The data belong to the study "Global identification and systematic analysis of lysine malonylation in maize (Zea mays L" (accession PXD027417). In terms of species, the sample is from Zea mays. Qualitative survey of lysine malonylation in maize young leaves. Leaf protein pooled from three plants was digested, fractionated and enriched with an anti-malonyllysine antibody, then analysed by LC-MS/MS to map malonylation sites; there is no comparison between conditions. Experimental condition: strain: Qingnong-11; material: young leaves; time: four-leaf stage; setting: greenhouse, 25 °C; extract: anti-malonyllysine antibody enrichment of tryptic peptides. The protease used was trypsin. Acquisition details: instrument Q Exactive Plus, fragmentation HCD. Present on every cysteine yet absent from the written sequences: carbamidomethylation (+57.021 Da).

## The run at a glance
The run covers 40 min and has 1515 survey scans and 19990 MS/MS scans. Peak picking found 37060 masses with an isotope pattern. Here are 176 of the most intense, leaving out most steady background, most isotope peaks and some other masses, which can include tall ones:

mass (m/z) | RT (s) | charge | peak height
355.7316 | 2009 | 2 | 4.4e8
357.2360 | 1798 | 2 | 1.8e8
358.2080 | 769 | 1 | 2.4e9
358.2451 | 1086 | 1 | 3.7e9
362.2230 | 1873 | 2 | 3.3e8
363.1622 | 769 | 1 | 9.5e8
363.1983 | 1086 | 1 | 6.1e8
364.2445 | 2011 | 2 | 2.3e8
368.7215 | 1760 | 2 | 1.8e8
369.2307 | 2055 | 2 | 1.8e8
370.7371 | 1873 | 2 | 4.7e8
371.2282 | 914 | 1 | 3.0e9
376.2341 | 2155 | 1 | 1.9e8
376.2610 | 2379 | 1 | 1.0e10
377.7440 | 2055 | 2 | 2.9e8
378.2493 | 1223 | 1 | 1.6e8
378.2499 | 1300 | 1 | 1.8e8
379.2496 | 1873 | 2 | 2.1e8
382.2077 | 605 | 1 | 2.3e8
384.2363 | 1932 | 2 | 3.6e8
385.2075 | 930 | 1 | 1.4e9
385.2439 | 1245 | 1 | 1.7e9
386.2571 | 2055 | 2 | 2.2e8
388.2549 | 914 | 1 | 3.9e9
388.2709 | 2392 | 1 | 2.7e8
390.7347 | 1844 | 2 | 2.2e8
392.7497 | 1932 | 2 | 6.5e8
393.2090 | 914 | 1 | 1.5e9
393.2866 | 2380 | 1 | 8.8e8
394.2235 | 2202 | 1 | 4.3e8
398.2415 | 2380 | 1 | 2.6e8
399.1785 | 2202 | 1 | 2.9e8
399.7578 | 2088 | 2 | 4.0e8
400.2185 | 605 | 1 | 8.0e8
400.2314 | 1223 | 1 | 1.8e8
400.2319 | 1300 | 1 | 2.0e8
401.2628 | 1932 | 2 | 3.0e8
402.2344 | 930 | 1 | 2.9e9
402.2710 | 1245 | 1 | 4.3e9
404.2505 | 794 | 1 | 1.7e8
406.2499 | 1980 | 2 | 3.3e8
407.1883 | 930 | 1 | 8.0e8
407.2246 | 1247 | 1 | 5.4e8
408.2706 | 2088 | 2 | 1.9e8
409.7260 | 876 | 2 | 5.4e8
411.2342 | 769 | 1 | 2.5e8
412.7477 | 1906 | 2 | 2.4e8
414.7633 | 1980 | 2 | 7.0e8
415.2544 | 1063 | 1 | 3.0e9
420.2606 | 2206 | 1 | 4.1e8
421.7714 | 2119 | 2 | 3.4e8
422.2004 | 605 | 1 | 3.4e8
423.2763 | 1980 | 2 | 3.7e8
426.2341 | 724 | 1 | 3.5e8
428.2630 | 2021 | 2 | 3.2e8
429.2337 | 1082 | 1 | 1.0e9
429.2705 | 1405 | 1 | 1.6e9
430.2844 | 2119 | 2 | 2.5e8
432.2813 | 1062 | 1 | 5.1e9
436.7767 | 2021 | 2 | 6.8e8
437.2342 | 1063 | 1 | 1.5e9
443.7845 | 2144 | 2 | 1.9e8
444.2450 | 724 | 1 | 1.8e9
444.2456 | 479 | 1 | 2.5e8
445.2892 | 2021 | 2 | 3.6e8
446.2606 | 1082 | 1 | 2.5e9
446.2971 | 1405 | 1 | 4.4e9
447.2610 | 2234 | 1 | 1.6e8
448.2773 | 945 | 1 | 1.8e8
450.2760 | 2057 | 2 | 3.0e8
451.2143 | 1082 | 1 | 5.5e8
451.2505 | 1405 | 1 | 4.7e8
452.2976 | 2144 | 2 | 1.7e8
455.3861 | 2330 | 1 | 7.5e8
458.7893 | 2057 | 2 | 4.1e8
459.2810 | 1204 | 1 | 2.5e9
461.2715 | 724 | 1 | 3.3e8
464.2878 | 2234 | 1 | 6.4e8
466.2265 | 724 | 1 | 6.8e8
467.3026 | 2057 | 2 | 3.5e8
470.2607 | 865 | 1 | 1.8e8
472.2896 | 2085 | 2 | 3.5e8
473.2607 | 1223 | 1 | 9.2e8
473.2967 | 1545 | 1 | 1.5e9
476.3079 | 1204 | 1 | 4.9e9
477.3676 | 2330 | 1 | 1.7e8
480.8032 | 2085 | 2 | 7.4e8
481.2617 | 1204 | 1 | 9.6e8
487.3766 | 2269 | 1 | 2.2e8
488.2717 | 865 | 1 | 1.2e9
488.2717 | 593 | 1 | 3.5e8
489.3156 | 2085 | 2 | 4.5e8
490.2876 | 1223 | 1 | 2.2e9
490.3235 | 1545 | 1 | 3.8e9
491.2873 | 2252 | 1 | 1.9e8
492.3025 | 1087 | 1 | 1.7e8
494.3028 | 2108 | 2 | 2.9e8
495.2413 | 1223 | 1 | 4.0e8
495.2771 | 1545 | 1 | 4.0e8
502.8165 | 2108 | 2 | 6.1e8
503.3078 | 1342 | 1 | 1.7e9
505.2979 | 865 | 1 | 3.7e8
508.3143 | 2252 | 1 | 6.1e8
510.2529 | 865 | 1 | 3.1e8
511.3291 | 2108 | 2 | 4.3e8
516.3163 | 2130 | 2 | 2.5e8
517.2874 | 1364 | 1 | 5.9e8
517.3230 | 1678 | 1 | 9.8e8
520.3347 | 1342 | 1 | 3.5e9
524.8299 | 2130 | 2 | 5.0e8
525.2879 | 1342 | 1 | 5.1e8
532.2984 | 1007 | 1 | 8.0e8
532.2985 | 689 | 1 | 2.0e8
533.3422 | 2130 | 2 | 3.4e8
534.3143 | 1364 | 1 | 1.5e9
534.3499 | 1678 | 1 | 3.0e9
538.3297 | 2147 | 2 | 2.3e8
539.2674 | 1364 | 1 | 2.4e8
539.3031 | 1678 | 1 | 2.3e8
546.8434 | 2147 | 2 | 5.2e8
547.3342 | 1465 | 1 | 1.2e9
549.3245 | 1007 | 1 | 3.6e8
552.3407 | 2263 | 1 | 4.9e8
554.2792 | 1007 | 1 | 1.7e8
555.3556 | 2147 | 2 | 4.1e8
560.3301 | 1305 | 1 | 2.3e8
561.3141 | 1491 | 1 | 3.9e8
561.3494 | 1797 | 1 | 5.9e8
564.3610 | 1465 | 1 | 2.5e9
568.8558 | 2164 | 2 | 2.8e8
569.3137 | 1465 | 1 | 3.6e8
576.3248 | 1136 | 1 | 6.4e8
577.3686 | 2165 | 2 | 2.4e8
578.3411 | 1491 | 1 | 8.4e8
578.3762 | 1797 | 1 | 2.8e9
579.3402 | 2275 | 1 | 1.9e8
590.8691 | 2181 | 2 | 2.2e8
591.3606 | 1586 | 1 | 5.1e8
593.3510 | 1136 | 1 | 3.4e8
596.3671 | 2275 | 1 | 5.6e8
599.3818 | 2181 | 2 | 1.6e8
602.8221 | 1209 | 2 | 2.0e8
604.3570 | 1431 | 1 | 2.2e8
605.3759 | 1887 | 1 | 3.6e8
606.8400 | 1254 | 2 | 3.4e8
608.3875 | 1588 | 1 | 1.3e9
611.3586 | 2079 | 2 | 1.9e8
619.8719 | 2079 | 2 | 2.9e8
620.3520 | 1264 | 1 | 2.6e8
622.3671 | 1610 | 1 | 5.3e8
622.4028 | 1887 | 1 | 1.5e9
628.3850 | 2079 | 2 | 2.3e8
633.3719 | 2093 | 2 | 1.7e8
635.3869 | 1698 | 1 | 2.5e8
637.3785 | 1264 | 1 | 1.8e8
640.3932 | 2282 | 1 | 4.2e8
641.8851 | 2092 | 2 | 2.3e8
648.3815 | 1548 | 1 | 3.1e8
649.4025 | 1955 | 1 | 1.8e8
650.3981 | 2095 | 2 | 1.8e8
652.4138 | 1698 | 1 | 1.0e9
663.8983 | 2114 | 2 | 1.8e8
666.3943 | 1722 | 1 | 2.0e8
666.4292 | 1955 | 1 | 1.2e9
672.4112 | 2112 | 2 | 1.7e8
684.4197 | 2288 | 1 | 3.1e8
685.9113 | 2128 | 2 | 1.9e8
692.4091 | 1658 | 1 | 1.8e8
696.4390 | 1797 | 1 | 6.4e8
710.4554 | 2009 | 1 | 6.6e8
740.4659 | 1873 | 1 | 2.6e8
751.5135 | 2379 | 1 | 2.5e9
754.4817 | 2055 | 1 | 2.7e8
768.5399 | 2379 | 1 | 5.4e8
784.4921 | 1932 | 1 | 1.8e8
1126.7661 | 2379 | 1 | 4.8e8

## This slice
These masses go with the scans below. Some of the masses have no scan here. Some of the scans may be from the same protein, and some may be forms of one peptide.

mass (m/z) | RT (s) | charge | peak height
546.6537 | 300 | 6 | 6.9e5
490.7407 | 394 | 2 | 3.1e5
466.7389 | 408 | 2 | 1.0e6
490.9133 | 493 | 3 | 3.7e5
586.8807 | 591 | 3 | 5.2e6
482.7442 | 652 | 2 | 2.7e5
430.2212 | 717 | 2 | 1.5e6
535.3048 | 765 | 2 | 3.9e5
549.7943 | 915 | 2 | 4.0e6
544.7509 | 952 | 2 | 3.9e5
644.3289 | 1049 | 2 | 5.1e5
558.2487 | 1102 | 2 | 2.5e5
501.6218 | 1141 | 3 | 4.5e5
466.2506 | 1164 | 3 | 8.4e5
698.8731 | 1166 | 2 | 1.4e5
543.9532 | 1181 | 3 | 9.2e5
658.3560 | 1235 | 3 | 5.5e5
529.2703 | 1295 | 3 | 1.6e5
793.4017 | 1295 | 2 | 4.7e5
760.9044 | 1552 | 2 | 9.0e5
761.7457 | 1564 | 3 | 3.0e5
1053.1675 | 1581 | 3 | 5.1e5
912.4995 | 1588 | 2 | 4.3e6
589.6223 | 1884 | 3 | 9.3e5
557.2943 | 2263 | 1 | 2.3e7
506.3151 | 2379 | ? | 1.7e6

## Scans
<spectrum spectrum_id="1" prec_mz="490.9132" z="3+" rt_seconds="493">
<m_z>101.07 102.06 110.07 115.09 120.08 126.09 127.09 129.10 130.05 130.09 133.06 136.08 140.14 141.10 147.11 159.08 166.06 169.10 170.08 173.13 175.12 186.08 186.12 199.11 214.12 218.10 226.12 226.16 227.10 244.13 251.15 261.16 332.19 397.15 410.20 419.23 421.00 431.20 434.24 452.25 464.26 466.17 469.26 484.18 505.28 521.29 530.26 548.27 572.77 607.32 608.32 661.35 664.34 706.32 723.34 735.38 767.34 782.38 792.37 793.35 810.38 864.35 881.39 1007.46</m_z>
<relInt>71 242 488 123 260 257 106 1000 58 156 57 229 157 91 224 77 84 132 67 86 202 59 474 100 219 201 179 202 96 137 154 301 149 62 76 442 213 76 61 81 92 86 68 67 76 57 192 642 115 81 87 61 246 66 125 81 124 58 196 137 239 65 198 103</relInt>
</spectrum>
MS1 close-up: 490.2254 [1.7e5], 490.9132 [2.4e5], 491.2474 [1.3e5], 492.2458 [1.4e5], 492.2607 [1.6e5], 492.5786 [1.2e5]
Fragment ions: y1 +K 147.11; y2 +N 261.16; y3 +A 332.19; y4 +S 419.23; y5 +E 548.27; y6 +I 661.35; y10 1007.46; y11 2+ +H 572.77; b2 +NV 214.12; b4 +IH 464.26; b5 +G 521.29; b6 +S 608.32; b7 +D 723.34; b8 +S 810.38; y1-H2O 129.10; y1-NH3 130.09; y2-NH3 244.13; y5-H2O 530.26; b7-NH3 706.32; b8-H2O 792.37; b8-NH3 793.35; a2 186.12; a8 782.38; int(SA) 159.08; int(IH) 251.15; int(HGSD) 397.15; imm(E) 102.06; imm(H) 110.07
Peptide matches: {"NVIHGSDSIESANK": "secure"}
Protein: Nucleoside diphosphate kinase 1 (ndpk1, B4FK49)

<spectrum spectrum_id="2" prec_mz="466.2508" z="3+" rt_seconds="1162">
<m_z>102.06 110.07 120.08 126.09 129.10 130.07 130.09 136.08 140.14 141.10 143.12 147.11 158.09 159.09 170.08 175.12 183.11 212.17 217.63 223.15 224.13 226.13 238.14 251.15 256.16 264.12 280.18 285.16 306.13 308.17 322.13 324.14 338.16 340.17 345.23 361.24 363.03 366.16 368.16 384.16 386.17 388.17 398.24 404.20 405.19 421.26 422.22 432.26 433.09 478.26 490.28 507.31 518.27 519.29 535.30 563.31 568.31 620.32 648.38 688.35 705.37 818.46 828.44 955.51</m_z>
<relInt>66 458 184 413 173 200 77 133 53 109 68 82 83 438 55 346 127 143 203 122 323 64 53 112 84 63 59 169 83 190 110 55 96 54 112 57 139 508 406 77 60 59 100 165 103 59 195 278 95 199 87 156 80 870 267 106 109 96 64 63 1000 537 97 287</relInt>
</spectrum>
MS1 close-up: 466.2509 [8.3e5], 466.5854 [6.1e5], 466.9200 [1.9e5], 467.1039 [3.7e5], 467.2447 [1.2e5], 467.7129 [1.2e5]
Fragment ions: y1 +R 175.12; y3 +GI 345.23; y4 +S 432.26; y5 +S 519.29; y6 +W 705.37; y7 +I 818.46; y8 +H 955.51; y8 2+ 478.26; y1-NH3 158.09; int(HI-CO) 223.15; int(HI) 251.15; imm(H) 110.07; imm(W) 159.09
Peptide matches: {"LNK(+86.00)HIWSSGIR": "secure"}
Protein: 60S ribosomal protein L31 (RPL31_3, A0A3L6DEE6)

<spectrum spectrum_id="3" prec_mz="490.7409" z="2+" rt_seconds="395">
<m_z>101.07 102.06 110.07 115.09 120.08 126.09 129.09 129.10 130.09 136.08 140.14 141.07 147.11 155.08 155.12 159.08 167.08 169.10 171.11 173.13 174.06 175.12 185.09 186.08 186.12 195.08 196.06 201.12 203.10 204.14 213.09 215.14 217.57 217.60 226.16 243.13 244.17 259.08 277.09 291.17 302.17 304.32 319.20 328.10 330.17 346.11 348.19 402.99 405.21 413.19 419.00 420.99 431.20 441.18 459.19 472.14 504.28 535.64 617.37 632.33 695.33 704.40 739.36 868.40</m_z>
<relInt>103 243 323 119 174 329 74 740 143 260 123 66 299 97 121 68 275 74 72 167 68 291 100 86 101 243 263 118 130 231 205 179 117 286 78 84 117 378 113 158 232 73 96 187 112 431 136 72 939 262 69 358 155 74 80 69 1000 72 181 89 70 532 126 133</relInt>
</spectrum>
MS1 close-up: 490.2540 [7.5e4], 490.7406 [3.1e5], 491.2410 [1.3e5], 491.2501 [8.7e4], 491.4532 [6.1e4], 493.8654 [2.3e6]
Fragment ions: y1 +K 147.11; y2 +G 204.14; y3 +S 291.17; y4 +G 348.19; y5 +G 405.21; y6 +V 504.28; y7 +I 617.37; y8 +S 704.40; b2 +EM(+15.99) 277.09; y1-H2O 129.10; y1-NH3 130.09; y2-H2O 186.12; b2-CH4SO 213.09; b2-H2O 259.08; b3-H2O 346.11; b4-H2O 459.19; a1 102.06
Peptide matches: {"EM(+15.99)SIVGGSGK": "secure"}
Protein: Dirigent protein (DIR21_0, A0A8J8XI05)

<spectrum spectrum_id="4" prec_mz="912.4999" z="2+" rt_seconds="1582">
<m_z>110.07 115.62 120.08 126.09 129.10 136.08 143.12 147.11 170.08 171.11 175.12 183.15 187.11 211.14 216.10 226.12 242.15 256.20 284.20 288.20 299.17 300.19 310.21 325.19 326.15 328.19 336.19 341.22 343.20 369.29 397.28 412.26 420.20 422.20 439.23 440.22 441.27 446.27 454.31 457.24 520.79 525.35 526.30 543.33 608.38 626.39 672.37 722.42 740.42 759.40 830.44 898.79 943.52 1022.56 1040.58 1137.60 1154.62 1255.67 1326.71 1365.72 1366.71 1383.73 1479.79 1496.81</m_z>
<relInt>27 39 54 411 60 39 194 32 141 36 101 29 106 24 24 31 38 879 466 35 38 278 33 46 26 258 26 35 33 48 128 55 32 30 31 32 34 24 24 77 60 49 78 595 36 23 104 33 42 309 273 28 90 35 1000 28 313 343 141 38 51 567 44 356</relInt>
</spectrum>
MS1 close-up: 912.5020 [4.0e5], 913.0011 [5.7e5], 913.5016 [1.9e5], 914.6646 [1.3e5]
Fragment ions: y1 +R 175.12; y2 +I 288.20; y4 +GT 446.27; y5 +P 543.33; y6 +E 672.37; y7 +S 759.40; y8 +A 830.44; y9 +L 943.52; y10 +P 1040.58; y10 2+ 520.79; y11 +N 1154.62; y12 +T 1255.67; y13 +A 1326.71; y14 +G 1383.73; y15 +I 1496.81; b2 +K(+86.00)I 328.19; b3 +I 441.27; y5-NH3 526.30; y11-NH3 1137.60; y14-H2O 1365.72; y14-NH3 1366.71; y15-NH3 1479.79; a1 187.11; a2 300.19; int(IG-CO) 143.12; int(IG) 171.11; int(PL-CO) 183.15; int(PL) 211.14; int(TN) 216.10; int(IGA) 242.15; int(IIG) 284.20; int(NPL) 325.19; int(IGAT) 343.20
Peptide matches: {"K(+86.00)IIGATNPLASEPGTIR": "secure"}
Protein: Nucleoside diphosphate kinase 1 (ndpk1, B4FK49)

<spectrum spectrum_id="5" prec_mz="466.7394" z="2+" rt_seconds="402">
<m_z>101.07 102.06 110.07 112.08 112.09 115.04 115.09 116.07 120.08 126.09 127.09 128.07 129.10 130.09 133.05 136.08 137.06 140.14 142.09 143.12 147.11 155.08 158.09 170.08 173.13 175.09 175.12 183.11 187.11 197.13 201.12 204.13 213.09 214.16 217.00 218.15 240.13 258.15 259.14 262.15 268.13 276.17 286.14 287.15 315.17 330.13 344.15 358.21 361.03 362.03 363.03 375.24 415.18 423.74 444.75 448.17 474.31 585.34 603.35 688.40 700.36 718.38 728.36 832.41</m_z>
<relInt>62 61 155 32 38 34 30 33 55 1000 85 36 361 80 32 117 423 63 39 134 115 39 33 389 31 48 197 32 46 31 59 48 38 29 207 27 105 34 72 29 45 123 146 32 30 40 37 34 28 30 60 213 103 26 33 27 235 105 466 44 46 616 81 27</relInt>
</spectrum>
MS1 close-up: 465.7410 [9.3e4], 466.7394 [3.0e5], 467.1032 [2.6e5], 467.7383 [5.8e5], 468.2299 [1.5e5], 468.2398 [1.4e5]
Fragment ions: y1 +R 175.12; y2 +T 276.17; y3 +V 375.24; y4 +V 474.31; y5 +E 603.35; y6 +D 718.38; b2 +K(+86.00)D 330.13; y1-NH3 158.09; y2-NH3 259.14; y3-NH3 358.21; y5-H2O 585.34; y6-H2O 700.36; a1 187.11; int(DEV) 344.15; imm(E) 102.06; imm(R-NH3) 112.09
Peptide matches: {"K(+86.00)DEVVTR": "secure"}
Protein: 60S ribosomal protein L31 (RPL31_3, A0A3L6DEE6)

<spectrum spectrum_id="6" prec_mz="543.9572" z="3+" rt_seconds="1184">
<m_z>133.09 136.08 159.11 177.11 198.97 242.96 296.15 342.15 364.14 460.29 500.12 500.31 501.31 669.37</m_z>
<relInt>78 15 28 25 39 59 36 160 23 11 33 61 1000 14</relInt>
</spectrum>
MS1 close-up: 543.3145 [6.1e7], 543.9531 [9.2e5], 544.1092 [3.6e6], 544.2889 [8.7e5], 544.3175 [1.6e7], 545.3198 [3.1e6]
Fragment ions: y6 669.37; a2 159.11; imm(Y) 136.08
Peptide matches: {"SVPQSIWYGPDRPK": "uncertain"}
Protein: Chlorophyll a-b binding protein, chloroplastic (RCABP89_2, A0A317YD66), if the peptide is right

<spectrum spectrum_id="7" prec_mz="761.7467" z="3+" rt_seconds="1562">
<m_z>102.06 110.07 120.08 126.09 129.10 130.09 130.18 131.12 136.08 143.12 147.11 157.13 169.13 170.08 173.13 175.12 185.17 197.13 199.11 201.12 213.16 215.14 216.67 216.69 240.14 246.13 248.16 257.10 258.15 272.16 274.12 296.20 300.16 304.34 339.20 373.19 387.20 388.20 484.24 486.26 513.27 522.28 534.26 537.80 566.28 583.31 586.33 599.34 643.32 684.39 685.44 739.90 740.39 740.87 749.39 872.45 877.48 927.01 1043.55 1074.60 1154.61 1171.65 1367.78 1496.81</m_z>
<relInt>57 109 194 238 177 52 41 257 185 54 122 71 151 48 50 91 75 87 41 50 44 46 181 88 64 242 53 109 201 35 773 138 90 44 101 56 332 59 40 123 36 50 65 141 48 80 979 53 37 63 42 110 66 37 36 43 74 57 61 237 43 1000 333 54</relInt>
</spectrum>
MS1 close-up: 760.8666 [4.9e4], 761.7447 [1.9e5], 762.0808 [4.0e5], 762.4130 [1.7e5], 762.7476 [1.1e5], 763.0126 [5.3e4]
Fragment ions: y1 +K 147.11; y2 +T 248.16; y6 685.44; y9 +PYE 1074.60; y9 2+ 537.80; y10 +P 1171.65; y10 2+ 586.33; y12 +PV 1367.78; y12 2+ 684.39; y13 +E 1496.81; b2 +LC 274.12; b3 +I 387.20; y1-H2O 129.10; y1-NH3 130.09; y10-NH3 1154.61; y13-H2O 2+ 739.90; y13-NH3 2+ 740.39; a2 246.13; int(PV-CO) 169.13; int(IV-CO) 185.17; int(PV) 197.13; int(IV) 213.16; int(LT) 215.14; int(CIV) 373.19; int(PPYER) 643.32; imm(E) 102.06; imm(Y) 136.08
Peptide matches: {"LCIVSK(+86.00)EPVPPYERPALTK": "secure"}
Protein: monodehydroascorbate reductase (NADH) (LOC100272772, B4FQK0)

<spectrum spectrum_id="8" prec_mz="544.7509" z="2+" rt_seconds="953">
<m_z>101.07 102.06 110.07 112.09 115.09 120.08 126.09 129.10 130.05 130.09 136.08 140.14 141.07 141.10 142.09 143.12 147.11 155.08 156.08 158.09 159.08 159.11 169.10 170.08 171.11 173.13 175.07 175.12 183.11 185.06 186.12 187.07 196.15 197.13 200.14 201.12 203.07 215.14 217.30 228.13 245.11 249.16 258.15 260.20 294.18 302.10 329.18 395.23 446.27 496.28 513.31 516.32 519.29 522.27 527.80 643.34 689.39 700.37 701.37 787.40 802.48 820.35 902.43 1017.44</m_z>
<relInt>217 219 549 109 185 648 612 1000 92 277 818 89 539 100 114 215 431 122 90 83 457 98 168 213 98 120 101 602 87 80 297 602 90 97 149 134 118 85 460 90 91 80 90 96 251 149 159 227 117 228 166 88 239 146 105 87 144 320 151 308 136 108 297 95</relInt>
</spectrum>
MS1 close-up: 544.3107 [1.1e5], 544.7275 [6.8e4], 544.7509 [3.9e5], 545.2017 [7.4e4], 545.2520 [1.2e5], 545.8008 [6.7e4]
Fragment ions: y1 +K 147.11; y2 +F 294.18; y3 +T 395.23; y4 +T 496.28; y5 +F 643.34; y6 +G 700.37; y7 +S 787.40; y8 +D 902.43; b2 +AD 187.07; b3 +D 302.10; y1-H2O 129.10; y1-NH3 130.09; a2 159.08; imm(F) 120.08; y6 iso1 701.37
Peptide matches: {"ADDSGFTTFK": "secure"}
Protein: Dirigent protein (DIR21_0, A0A8J8XI05)

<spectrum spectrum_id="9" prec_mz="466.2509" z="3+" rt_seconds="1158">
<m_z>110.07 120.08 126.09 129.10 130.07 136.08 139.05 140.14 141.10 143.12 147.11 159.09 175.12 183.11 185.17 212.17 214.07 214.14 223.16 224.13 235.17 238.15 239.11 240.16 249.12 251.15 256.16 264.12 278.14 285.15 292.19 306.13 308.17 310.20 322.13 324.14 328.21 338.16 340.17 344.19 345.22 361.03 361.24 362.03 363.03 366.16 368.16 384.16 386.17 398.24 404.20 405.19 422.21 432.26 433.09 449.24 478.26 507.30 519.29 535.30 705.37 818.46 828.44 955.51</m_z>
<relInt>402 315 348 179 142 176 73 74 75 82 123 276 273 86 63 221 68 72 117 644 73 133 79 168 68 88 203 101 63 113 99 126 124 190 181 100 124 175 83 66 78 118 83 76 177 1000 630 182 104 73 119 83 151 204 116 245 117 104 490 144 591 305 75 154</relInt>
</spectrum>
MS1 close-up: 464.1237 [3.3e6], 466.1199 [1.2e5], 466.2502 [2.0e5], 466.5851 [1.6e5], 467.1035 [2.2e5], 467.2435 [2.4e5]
The same precursor as scan 2 and at about the same time. Recurring here: that scan's y1, y3, y4, y5, y6, y7, y8 and y8 2+.
Fragment ions: y1 +R 175.12; y3 +GI 345.22; y4 +S 432.26; y5 +S 519.29; y6 +W 705.37; y7 +I 818.46; y8 +H 955.51; y8 2+ 478.26; imm(H) 110.07; imm(W) 159.09
Peptide matches: {"LNK(+86.00)HIWSSGIR": "secure"}
Protein: 60S ribosomal protein L31 (RPL31_3, A0A3L6DEE6)

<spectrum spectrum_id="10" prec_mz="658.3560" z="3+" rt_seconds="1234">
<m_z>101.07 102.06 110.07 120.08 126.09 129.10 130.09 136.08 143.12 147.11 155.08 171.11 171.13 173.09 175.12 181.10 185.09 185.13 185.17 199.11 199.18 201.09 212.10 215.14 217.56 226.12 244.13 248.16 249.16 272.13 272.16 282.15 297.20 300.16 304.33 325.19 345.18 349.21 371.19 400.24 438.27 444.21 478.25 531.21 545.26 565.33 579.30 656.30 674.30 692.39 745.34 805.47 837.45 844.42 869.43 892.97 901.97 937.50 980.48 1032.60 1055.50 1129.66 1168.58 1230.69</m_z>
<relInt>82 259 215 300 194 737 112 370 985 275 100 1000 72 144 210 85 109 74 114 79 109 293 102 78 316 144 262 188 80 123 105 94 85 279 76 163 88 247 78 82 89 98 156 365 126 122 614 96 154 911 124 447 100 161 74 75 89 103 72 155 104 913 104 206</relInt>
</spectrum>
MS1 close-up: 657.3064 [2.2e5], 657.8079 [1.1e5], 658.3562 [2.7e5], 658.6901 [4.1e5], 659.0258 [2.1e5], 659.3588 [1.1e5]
Fragment ions: y1 +K 147.11; y2 +T 248.16; y3 +T 349.21; y4 +E 478.25; y5 +T 579.30; y6 +L 692.39; y7 +I 805.47; y10 +GGL 1032.60; y11 +P 1129.66; y11 2+ 565.33; y12 +T 1230.69; y16 2+ 837.45; y17 2+ +E 901.97; y18 2+ +A 937.50; b2 +VA 171.11; b3 +E 300.16; b4 +A 371.19; b8 844.42; b11 +PGG 1055.50; b12 +L 1168.58; y1-H2O 129.10; y1-NH3 130.09; y17-H2O 2+ 892.97; b3-H2O 282.15; b10-H2O 980.48; a2 143.12; a3 272.16; int(PG) 155.08; int(AE-CO) 173.09; int(TP-H2O) 181.10; int(TP) 199.11; int(AE) 201.09; int(PGG) 212.10; int(LT) 215.14; int(DK) 244.13; int(AEA) 272.13; int(PGGL) 325.19; int(DKT) 345.18; int(PGGLI) 438.27; int(AEDK) 444.21; imm(E) 102.06
Peptide matches: {"VAEAEDKTPGGLILTETTK": "secure"}
Protein: 20 kDa chaperonin, chloroplastic (B6TLT8)

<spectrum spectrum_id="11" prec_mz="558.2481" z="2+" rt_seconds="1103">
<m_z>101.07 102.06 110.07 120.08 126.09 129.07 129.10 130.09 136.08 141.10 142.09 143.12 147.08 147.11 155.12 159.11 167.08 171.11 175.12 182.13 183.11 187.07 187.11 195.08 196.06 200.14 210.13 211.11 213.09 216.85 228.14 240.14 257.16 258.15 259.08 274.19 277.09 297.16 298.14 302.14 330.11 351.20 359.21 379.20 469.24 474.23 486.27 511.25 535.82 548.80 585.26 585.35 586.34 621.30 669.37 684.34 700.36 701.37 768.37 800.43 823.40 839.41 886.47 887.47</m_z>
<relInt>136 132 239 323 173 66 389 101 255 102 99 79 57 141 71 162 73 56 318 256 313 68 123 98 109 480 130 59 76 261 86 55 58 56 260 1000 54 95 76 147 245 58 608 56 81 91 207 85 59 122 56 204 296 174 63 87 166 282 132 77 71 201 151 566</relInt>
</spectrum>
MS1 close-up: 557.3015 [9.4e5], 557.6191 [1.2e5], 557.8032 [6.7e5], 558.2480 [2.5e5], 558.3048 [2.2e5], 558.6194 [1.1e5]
Fragment ions: y1 +R 175.12; y3 +PS 359.21; y4 +D 474.23; y5 +F 621.30; y6 +F 768.37; y7 +A 839.41; b2 +EM(+15.99) 277.09; b2-CH4SO 213.09; b2-H2O 259.08; b3-H2O 330.11; a1 102.06; imm(F) 120.08
Peptide matches: {"EM(+15.99)AFFDPSR": "secure"}
Protein: sulfate adenylyltransferase (APS2, A0A3L6G1P7)

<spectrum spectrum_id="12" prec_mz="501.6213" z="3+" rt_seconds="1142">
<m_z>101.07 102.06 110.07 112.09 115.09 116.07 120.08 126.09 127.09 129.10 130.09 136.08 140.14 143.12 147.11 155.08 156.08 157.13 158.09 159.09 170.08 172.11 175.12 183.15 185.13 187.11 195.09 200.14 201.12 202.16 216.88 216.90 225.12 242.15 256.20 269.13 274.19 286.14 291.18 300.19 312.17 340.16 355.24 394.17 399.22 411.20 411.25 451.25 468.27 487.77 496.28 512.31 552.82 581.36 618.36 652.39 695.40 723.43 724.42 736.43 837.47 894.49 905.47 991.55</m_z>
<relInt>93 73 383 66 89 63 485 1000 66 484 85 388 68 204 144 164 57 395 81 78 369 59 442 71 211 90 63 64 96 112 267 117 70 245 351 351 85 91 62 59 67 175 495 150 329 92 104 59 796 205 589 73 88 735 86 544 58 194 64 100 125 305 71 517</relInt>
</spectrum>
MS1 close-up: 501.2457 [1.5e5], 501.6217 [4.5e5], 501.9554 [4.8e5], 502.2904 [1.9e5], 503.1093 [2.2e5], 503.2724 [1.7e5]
Fragment ions: y1 +R 175.12; y2 +V 274.19; y3 +H 411.25; y4 +G 468.27; y5 +I 581.36; y5 2+ 291.18; y6 +A 652.39; y7 +A 723.43; y8 +N 837.47; y9 +G 894.49; y10 +P 991.55; y10 2+ 496.28; y11 2+ +L 552.82; b2 +LA 185.13; b3 +K(+86.00) 399.22; b4 +L 512.31; y1-NH3 158.09; y4-NH3 451.25; y10-NH3 2+ 487.77; a2 157.13; int(PG-CO) 127.09; int(PG) 155.08; int(GH) 195.09; int(AIG) 242.15; int(PGN) 269.13; int(AK(+86.00)) 286.14; int(PGNA) 340.16; int(PGNAA) 411.20; imm(H) 110.07; imm(R-NH3) 112.09; y7 iso1 724.42
Peptide matches: {"LAK(+86.00)LPGNAAIGHVR": "secure"}
Protein: amidophosphoribosyltransferase (ASE1_0, A0A3L6G771)

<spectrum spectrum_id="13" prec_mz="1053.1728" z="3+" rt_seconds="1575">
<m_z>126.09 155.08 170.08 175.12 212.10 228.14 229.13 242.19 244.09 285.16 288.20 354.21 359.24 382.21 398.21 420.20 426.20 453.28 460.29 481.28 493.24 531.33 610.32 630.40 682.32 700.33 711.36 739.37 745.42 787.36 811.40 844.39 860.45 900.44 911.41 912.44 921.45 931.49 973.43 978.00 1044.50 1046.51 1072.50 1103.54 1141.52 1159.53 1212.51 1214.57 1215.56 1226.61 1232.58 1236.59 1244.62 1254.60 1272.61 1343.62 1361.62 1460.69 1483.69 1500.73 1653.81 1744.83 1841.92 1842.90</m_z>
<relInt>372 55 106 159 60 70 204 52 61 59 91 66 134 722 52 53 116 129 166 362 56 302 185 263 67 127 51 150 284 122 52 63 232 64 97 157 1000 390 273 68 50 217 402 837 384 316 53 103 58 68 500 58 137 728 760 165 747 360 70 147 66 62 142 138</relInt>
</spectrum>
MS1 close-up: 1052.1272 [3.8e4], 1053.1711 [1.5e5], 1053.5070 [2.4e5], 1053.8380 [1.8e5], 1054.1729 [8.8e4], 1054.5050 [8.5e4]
Fragment ions: y1 +R 175.12; y2 +L 288.20; y3 +A 359.24; y4 +T 460.29; y5 +A 531.33; y6 +V 630.40; y7 +D 745.42; y8 +D 860.45; y9 +A 931.49; y10 +D 1046.51; y11 +G 1103.54; y12 +E 1232.58; y13 +E 1361.62; y14 +V 1460.69; b7 700.33; b8 +S 787.36; b9 +G 844.39; b10 +E 973.43; b11 +V 1072.50; b12 +S 1159.53; b13 +L 1272.61; y12-H2O 1214.57; y12-NH3 1215.56; y13-H2O 1343.62; b3-H2O 244.09; b7-H2O 682.32; b12-H2O 1141.52; b13-H2O 1254.60; a11 1044.50; a13 1244.62; int(PG) 155.08; int(PGG) 212.10; int(PGGK(+86.00)) 426.20
Peptide matches: {"SSSLSTHSGEVSLPGGK(+86.00)VEEGDADDVATALR": "secure"}
Protein: Nudix hydrolase 15, mitochondrial (NUDT15_0, A0A3L6F6G0)

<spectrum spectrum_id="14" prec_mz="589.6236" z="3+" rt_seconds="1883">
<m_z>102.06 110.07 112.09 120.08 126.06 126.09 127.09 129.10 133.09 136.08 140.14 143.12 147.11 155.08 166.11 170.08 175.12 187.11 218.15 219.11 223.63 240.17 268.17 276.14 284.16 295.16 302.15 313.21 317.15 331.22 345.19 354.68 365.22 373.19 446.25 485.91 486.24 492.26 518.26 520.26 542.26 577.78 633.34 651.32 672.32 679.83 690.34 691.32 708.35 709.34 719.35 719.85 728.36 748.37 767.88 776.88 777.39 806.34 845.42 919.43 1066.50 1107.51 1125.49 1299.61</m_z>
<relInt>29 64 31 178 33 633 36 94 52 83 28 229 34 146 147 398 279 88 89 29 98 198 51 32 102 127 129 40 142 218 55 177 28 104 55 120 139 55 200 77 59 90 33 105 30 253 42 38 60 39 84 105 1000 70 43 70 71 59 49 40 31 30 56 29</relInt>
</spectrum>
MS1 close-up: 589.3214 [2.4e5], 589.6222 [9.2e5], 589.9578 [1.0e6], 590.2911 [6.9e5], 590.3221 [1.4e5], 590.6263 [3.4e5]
Fragment ions: y1 +R 175.12; y2 +R 331.22; y2 2+ 166.11; y3 +D 446.25; y3 2+ 223.63; y5 +FD 708.35; y5 2+ 354.68; y8 2+ +FID 542.26; y9 2+ +A 577.78; y10 2+ +F 651.32; y11 2+ +G 679.83; y12 2+ +P 728.36; y12 3+ 485.91; y13 2+ +P 776.88; y13 3+ 518.26; y2-H2O 313.21; y5-H2O 690.34; y5-NH3 691.32; y6-NH3 806.34; y7-NH3 919.43; y8-NH3 1066.50; y12-H2O 2+ 719.35; y12-NH3 2+ 719.85; y13-H2O 2+ 767.88; a1 187.11; a2 284.16; int(PG-CO) 127.09; int(PG) 155.08; int(FA) 219.11; int(GFA) 276.14; int(PGF) 302.15; int(PGFA) 373.19; int(PGFAF) 520.26; int(PGFAFI) 633.34; imm(R-NH3) 112.09; imm(F) 120.08; y12 3+ iso1 486.24; y13 2+ iso1 777.39
Peptide matches: {"K(+86.00)PPGFAFIDFDDRR": "secure"}
Protein: Serine/arginine-rich splicing factor RSZ21 (Zm00014a_008330, A0A3L6EUU8)

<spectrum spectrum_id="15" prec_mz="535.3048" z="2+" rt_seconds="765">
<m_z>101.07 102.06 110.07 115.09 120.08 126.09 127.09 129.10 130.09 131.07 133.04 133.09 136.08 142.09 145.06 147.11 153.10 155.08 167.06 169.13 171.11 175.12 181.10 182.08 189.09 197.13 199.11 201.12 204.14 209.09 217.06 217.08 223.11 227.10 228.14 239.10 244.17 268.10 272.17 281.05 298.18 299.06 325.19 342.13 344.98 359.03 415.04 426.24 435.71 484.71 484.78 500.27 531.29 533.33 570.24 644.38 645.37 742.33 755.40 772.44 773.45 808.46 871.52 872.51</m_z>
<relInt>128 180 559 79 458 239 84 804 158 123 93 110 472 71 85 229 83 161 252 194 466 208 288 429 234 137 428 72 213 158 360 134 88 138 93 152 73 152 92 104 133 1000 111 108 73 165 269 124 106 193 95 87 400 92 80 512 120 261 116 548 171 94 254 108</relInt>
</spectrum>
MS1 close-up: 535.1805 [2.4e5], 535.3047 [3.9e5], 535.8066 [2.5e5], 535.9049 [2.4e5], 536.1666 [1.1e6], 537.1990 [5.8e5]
Fragment ions: y1 +R 175.12; y2 +P 272.17; y5 +SAT 531.29; y6 +L 644.38; y7 +Q 772.44; y8 +V 871.52; y9 2+ +P 484.78; b2 +TP 199.11; b3 +V 298.18; b4 +Q 426.24; y7-NH3 755.40; b2-H2O 181.10; a2 171.11; int(PVQ) 325.19; imm(Q) 101.07; y6 iso1 645.37; y7 iso1 773.45
Peptide matches: {"TPVQLSATPR": "secure"}
Protein: Xylanase inhibitor protein 1 (B6SGT3)

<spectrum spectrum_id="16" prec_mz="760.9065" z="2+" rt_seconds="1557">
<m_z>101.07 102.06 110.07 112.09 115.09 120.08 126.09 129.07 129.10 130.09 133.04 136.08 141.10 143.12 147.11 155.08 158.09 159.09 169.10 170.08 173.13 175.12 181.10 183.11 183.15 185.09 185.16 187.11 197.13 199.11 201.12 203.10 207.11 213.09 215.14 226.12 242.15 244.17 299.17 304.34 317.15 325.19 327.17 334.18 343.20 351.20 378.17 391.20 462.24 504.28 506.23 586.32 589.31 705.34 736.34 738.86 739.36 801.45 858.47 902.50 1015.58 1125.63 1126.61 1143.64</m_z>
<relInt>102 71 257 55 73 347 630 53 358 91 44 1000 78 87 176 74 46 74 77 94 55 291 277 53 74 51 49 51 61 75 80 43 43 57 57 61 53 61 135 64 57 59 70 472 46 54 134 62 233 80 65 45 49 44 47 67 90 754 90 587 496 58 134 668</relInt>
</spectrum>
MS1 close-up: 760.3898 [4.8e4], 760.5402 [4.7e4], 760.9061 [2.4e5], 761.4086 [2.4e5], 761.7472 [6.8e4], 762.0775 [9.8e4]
Fragment ions: y1 +R 175.12; y3 +SE 391.20; y4 +L 504.28; y7 +PSI 801.45; y8 +T 902.50; y9 +I 1015.58; y10 +Q 1143.64; b2 +YK(+86.00) 378.17; b3 +Q 506.23; y1-NH3 158.09; y10-H2O 1125.63; y10-NH3 1126.61; int(SI-CO) 173.13; int(TP-H2O) 181.10; int(SI-H2O) 183.11; int(PS) 185.09; int(IT-H2O) 197.13; int(TP) 199.11; int(SI) 201.12; int(IT) 215.14; int(QI) 242.15; int(QIT-H2O) 325.19; int(QIT) 343.20; imm(Q) 101.07; imm(E) 102.06; imm(R-NH3) 112.09; imm(Y) 136.08
Peptide matches: {"YK(+86.00)QITPSILSER": "secure"}
Protein: 40S ribosomal protein S25-2 (RPS25B_2, A0A317YGV5)

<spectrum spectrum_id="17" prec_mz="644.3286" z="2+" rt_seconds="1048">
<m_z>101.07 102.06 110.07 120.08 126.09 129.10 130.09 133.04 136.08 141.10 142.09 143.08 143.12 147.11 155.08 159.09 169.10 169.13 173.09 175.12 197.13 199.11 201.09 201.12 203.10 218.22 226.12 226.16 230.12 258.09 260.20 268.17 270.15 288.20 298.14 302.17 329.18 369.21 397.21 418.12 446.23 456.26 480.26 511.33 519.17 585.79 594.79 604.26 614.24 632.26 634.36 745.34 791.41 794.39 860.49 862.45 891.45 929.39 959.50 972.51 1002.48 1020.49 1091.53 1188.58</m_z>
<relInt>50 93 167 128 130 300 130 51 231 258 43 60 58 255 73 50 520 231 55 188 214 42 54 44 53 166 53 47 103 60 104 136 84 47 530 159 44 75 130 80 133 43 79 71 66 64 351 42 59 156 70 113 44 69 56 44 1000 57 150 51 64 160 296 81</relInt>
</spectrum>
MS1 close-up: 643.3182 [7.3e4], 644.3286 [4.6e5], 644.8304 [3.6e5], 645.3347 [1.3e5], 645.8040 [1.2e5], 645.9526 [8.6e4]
Fragment ions: y1 +K 147.11; y2 +I 260.20; y5 +CTL 634.36; y7 +PC 891.45; y7 2+ 446.23; y8 +E 1020.49; y9 +A 1091.53; y10 +P 1188.58; y10 2+ 594.79; b2 +VP 197.13; b3 +A 268.17; b4 +E 397.21; y1-H2O 129.10; y1-NH3 130.09; y8-H2O 1002.48; y10-H2O 2+ 585.79; a2 169.13; a4 369.21; int(PA-CO) 141.10; int(PA) 169.10; int(AE-CO) 173.09; int(AE) 201.09; int(PC) 258.09; int(PAE) 298.14; int(PCC) 418.12; int(PCCT) 519.17; int(PCCTL) 632.26; int(PCCTLI) 745.34; imm(E) 102.06; imm(C(cam)) 133.04
Peptide matches: {"VPAEPCCTLIK": "secure"}
Protein: Lipid transfer protein EARLI 1 (EARLI1_2, A0A8J8XVA2)

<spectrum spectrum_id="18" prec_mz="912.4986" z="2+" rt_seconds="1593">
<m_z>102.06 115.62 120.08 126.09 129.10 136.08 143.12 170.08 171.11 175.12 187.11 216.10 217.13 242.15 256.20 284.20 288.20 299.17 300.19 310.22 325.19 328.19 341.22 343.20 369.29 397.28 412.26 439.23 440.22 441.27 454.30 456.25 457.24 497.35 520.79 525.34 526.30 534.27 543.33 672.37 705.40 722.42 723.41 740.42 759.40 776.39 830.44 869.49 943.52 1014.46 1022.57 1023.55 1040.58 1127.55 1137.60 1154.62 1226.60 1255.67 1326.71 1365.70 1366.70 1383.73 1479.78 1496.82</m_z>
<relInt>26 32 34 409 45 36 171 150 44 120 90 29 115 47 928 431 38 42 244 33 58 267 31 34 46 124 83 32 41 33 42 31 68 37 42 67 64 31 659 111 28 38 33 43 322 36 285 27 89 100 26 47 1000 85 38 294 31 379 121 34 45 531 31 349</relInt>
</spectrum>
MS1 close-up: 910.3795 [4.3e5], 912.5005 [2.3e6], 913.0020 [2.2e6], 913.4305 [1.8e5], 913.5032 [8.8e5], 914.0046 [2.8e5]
The same precursor as scan 4 and at about the same time. The peaks in common include scan 4's y9, y10, y10 2+, y11, y12, y13, y14 and y15.
Fragment ions: y1 +R 175.12; y2 +I 288.20; y5 +PGT 543.33; y6 +E 672.37; y7 +S 759.40; y8 +A 830.44; y9 +L 943.52; y10 +P 1040.58; y10 2+ 520.79; y11 +N 1154.62; y12 +T 1255.67; y13 +A 1326.71; y14 +G 1383.73; y15 +I 1496.82; b2 +K(+86.00)I 328.19; b3 +I 441.27; y5-NH3 526.30; y10-H2O 1022.57; y10-NH3 1023.55; y11-NH3 1137.60; y14-NH3 1366.70; y15-NH3 1479.78; a1 187.11; a2 300.19; int(IG-CO) 143.12; int(IG) 171.11; int(TN) 216.10; int(IGA) 242.15; int(IIG) 284.20; int(NPL) 325.19; int(IGAT) 343.20; imm(E) 102.06
Peptide matches: {"K(+86.00)IIGATNPLASEPGTIR": "secure"}
Protein: Nucleoside diphosphate kinase 1 (ndpk1, B4FK49)

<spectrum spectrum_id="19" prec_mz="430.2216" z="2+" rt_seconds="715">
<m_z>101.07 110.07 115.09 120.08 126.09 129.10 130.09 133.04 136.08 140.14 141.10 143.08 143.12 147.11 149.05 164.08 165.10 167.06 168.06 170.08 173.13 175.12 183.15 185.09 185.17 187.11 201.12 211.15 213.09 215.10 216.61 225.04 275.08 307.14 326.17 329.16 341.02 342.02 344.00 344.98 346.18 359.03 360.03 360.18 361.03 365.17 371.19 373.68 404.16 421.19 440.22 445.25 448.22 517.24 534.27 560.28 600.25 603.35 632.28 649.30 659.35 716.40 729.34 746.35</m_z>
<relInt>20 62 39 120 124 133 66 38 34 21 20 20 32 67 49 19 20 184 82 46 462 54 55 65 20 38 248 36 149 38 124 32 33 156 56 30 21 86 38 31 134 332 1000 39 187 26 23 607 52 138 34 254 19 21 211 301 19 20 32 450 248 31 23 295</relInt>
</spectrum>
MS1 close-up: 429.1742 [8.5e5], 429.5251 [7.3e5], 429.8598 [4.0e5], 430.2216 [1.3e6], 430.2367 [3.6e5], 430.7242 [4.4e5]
Fragment ions: y1 +K 147.11; y2 +C 307.14; y3 +N 421.19; y4 +L 534.27; y5 +D 649.30; y6 +P 746.35; y6 2+ 373.68; b2 +LP 211.15; b3 +D 326.17; y1-H2O 129.10; y1-NH3 130.09; y3-NH3 404.16; y4-NH3 517.24; y5-NH3 632.28; y6-NH3 2+ 365.17; a2 183.15; int(PDLN) 440.22; int(PDLNC) 600.25; imm(C(cam)) 133.04
Peptide matches: {"LPDLNCK": "secure"}
Protein: Large ribosomal subunit protein uL11c (RPL11_6, A0A317Y8F7)

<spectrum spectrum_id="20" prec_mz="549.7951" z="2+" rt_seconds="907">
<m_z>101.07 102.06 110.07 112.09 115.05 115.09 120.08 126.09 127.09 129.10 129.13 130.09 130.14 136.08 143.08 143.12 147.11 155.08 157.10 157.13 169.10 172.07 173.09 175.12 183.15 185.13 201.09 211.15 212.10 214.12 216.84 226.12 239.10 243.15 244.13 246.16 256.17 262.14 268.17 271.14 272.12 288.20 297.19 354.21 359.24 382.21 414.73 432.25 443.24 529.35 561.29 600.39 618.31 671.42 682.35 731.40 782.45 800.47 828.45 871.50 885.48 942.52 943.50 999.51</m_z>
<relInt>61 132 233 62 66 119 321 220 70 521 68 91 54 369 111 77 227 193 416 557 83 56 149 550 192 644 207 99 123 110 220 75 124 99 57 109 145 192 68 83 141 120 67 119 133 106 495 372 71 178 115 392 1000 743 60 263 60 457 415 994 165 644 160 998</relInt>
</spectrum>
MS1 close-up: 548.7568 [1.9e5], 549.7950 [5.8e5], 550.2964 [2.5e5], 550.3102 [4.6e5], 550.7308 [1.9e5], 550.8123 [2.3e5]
Fragment ions: y1 +K 147.11; y2 +D 262.14; y4 +GL 432.25; y5 +E 561.29; y6 +G 618.31; y7 +L 731.40; y8 +P 828.45; y8 2+ 414.73; y9 +G 885.48; y9 2+ 443.24; y11 +GG 999.51; b2 +VG 157.10; b3 +G 214.12; b4 +G 271.14; y1-NH3 130.09; y2-H2O 244.13; a2 129.10; a4 243.15; int(GGG) 172.07; int(GGP) 212.10; int(GPL) 268.17; imm(E) 102.06
Peptide matches: {"VGGGPLGEGLDK": "secure"}
Protein: Chlorophyll a-b binding protein, chloroplastic (RCABP89_2, A0A317YD66)

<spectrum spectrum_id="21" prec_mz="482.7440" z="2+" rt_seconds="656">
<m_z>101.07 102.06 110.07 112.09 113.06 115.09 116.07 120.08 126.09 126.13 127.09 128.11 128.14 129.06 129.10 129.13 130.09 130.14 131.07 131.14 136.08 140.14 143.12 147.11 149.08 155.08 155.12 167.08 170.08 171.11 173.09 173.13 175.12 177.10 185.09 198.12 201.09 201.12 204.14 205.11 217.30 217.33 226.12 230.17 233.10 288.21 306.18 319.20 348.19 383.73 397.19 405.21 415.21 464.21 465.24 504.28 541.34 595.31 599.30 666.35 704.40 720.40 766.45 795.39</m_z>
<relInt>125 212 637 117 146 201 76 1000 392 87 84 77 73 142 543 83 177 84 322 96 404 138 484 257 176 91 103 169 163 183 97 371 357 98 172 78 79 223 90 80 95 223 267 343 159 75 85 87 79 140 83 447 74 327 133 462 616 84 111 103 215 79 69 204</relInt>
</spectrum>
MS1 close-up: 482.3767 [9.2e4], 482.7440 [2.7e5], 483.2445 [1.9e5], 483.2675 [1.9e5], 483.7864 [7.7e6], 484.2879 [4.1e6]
Compared with scan 3, the neutral mass is about 15.99 Da lighter. Recurring here: scan 3's y1, y2, y4, y5, y6 and y8.
Fragment ions: y1 +K 147.11; y2 +G 204.14; y4 +GS 348.19; y5 +G 405.21; y6 +V 504.28; y8 +SI 704.40; y1-H2O 129.10; y1-NH3 130.09; a1 102.06; a2 233.10
Peptide matches: {"EMSIVGGSGK": "secure"}
Protein: Dirigent protein (DIR21_0, A0A8J8XI05)

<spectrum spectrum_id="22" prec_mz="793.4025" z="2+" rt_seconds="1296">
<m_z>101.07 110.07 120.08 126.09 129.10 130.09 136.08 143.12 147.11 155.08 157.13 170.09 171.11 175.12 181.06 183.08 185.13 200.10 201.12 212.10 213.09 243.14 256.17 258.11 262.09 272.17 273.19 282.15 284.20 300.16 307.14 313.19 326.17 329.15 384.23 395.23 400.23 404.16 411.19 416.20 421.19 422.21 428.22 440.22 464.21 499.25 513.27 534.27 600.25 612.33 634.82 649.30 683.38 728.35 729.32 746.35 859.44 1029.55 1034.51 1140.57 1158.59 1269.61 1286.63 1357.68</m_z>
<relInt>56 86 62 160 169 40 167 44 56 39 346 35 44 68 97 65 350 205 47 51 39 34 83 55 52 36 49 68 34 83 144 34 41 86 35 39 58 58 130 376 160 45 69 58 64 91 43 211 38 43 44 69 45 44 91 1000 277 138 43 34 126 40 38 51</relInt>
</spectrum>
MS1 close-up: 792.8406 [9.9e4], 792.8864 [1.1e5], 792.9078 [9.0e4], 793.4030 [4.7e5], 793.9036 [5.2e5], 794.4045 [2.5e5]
Relative to scan 19, the neutral mass is about 726.36 Da heavier. Recurring here: that scan's y1, y2, y3, y4, y5 and y6.
Fragment ions: y1 +K 147.11; y2 +C 307.14; y3 +N 421.19; y4 +L 534.27; y5 +D 649.30; y6 +P 746.35; y7 +L 859.44; b2 +AI 185.13; b3 +A 256.17; b4 +Q 384.23; b5 +E 513.27; y1-H2O 129.10; y1-NH3 130.09; y3-NH3 404.16; y6-H2O 728.35; y6-NH3 729.32; a2 157.13; int(AQ) 200.10; int(PD) 213.09; int(QE) 258.11; int(IAQ) 313.19; int(LPD) 326.17; int(AQE) 329.15; int(PDLN) 440.22; int(PDLNC) 600.25; imm(Q) 101.07
Peptide matches: {"AIAQEK(+86.00)LPDLNCK": "secure"}
Protein: Large ribosomal subunit protein uL11c (RPL11_6, A0A317Y8F7)

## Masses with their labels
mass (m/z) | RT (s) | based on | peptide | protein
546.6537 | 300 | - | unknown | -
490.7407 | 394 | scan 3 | EM(+15.99)SIVGGSGK | Dirigent protein (A0A8J8XI05)
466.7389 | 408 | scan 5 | K(+86.00)DEVVTR | 60S ribosomal protein L31 (A0A3L6DEE6)
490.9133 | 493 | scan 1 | NVIHGSDSIESANK | ndpk1
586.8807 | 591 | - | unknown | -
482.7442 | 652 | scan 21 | EMSIVGGSGK | Dirigent protein (A0A8J8XI05)
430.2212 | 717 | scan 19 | LPDLNCK | Large ribosomal subunit protein uL11c (A0A317Y8F7)
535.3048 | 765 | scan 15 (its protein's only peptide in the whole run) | TPVQLSATPR | Xylanase inhibitor protein 1 (B6SGT3) (rests on one peptide)
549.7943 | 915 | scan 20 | VGGGPLGEGLDK | Chlorophyll a-b binding protein, chloroplastic (A0A317YD66)
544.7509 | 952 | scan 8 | ADDSGFTTFK | Dirigent protein (A0A8J8XI05)
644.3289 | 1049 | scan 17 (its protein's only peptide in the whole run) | VPAEPCCTLIK | Lipid transfer protein EARLI 1 (A0A8J8XVA2) (rests on one peptide)
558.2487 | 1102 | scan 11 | EM(+15.99)AFFDPSR | APS2
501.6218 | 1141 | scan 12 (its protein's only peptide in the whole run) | LAK(+86.00)LPGNAAIGHVR | amidophosphoribosyltransferase (A0A3L6G771) (rests on one peptide)
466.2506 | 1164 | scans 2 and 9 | LNK(+86.00)HIWSSGIR | 60S ribosomal protein L31 (A0A3L6DEE6)
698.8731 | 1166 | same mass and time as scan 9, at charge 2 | LNK(+86.00)HIWSSGIR | 60S ribosomal protein L31 (A0A3L6DEE6)
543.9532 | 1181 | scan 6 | SVPQSIWYGPDRPK (uncertain) | Chlorophyll a-b binding protein, chloroplastic (A0A317YD66), if the peptide is right
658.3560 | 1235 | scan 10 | VAEAEDKTPGGLILTETTK | 20 kDa chaperonin, chloroplastic (B6TLT8)
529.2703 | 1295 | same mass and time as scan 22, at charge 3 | AIAQEK(+86.00)LPDLNCK | Large ribosomal subunit protein uL11c (A0A317Y8F7)
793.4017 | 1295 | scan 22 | AIAQEK(+86.00)LPDLNCK | Large ribosomal subunit protein uL11c (A0A317Y8F7)
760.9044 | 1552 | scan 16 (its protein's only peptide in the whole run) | YK(+86.00)QITPSILSER | 40S ribosomal protein S25-2 (A0A317YGV5) (rests on one peptide)
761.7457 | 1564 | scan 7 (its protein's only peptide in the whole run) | LCIVSK(+86.00)EPVPPYERPALTK | monodehydroascorbate reductase (NADH) (B4FQK0) (rests on one peptide)
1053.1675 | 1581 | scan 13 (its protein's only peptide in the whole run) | SSSLSTHSGEVSLPGGK(+86.00)VEEGDADDVATALR | Nudix hydrolase 15, mitochondrial (A0A3L6F6G0) (rests on one peptide)
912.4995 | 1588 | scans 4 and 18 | K(+86.00)IIGATNPLASEPGTIR | ndpk1
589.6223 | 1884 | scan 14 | K(+86.00)PPGFAFIDFDDRR | Serine/arginine-rich splicing factor RSZ21 (A0A3L6EUU8)
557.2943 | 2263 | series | probably an ethoxylated polymer, one of a series with steps of C2H4O | -
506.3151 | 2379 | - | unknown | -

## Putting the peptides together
- Scans 1, 4 and 18: 2 peptides of Nucleoside diphosphate kinase 1 (ndpk1, B4FK49). These scans cover residues 86-102 and 112-125 of its 149 residues.
- Scans 2, 5 and 9: 2 peptides of 60S ribosomal protein L31 (RPL31_3, A0A3L6DEE6). These scans cover residues 13-19 and 64-74 of its 124 residues.
- Scans 3, 8 and 21: 2 peptides of Dirigent protein (DIR21_0, A0A8J8XI05). These scans cover residues 25-34 and 135-144 of its 176 residues.
- Scans 19 and 22: 2 peptides of Large ribosomal subunit protein uL11c (RPL11_6, A0A317Y8F7). These scans cover residues 172-184 of its 217 residues.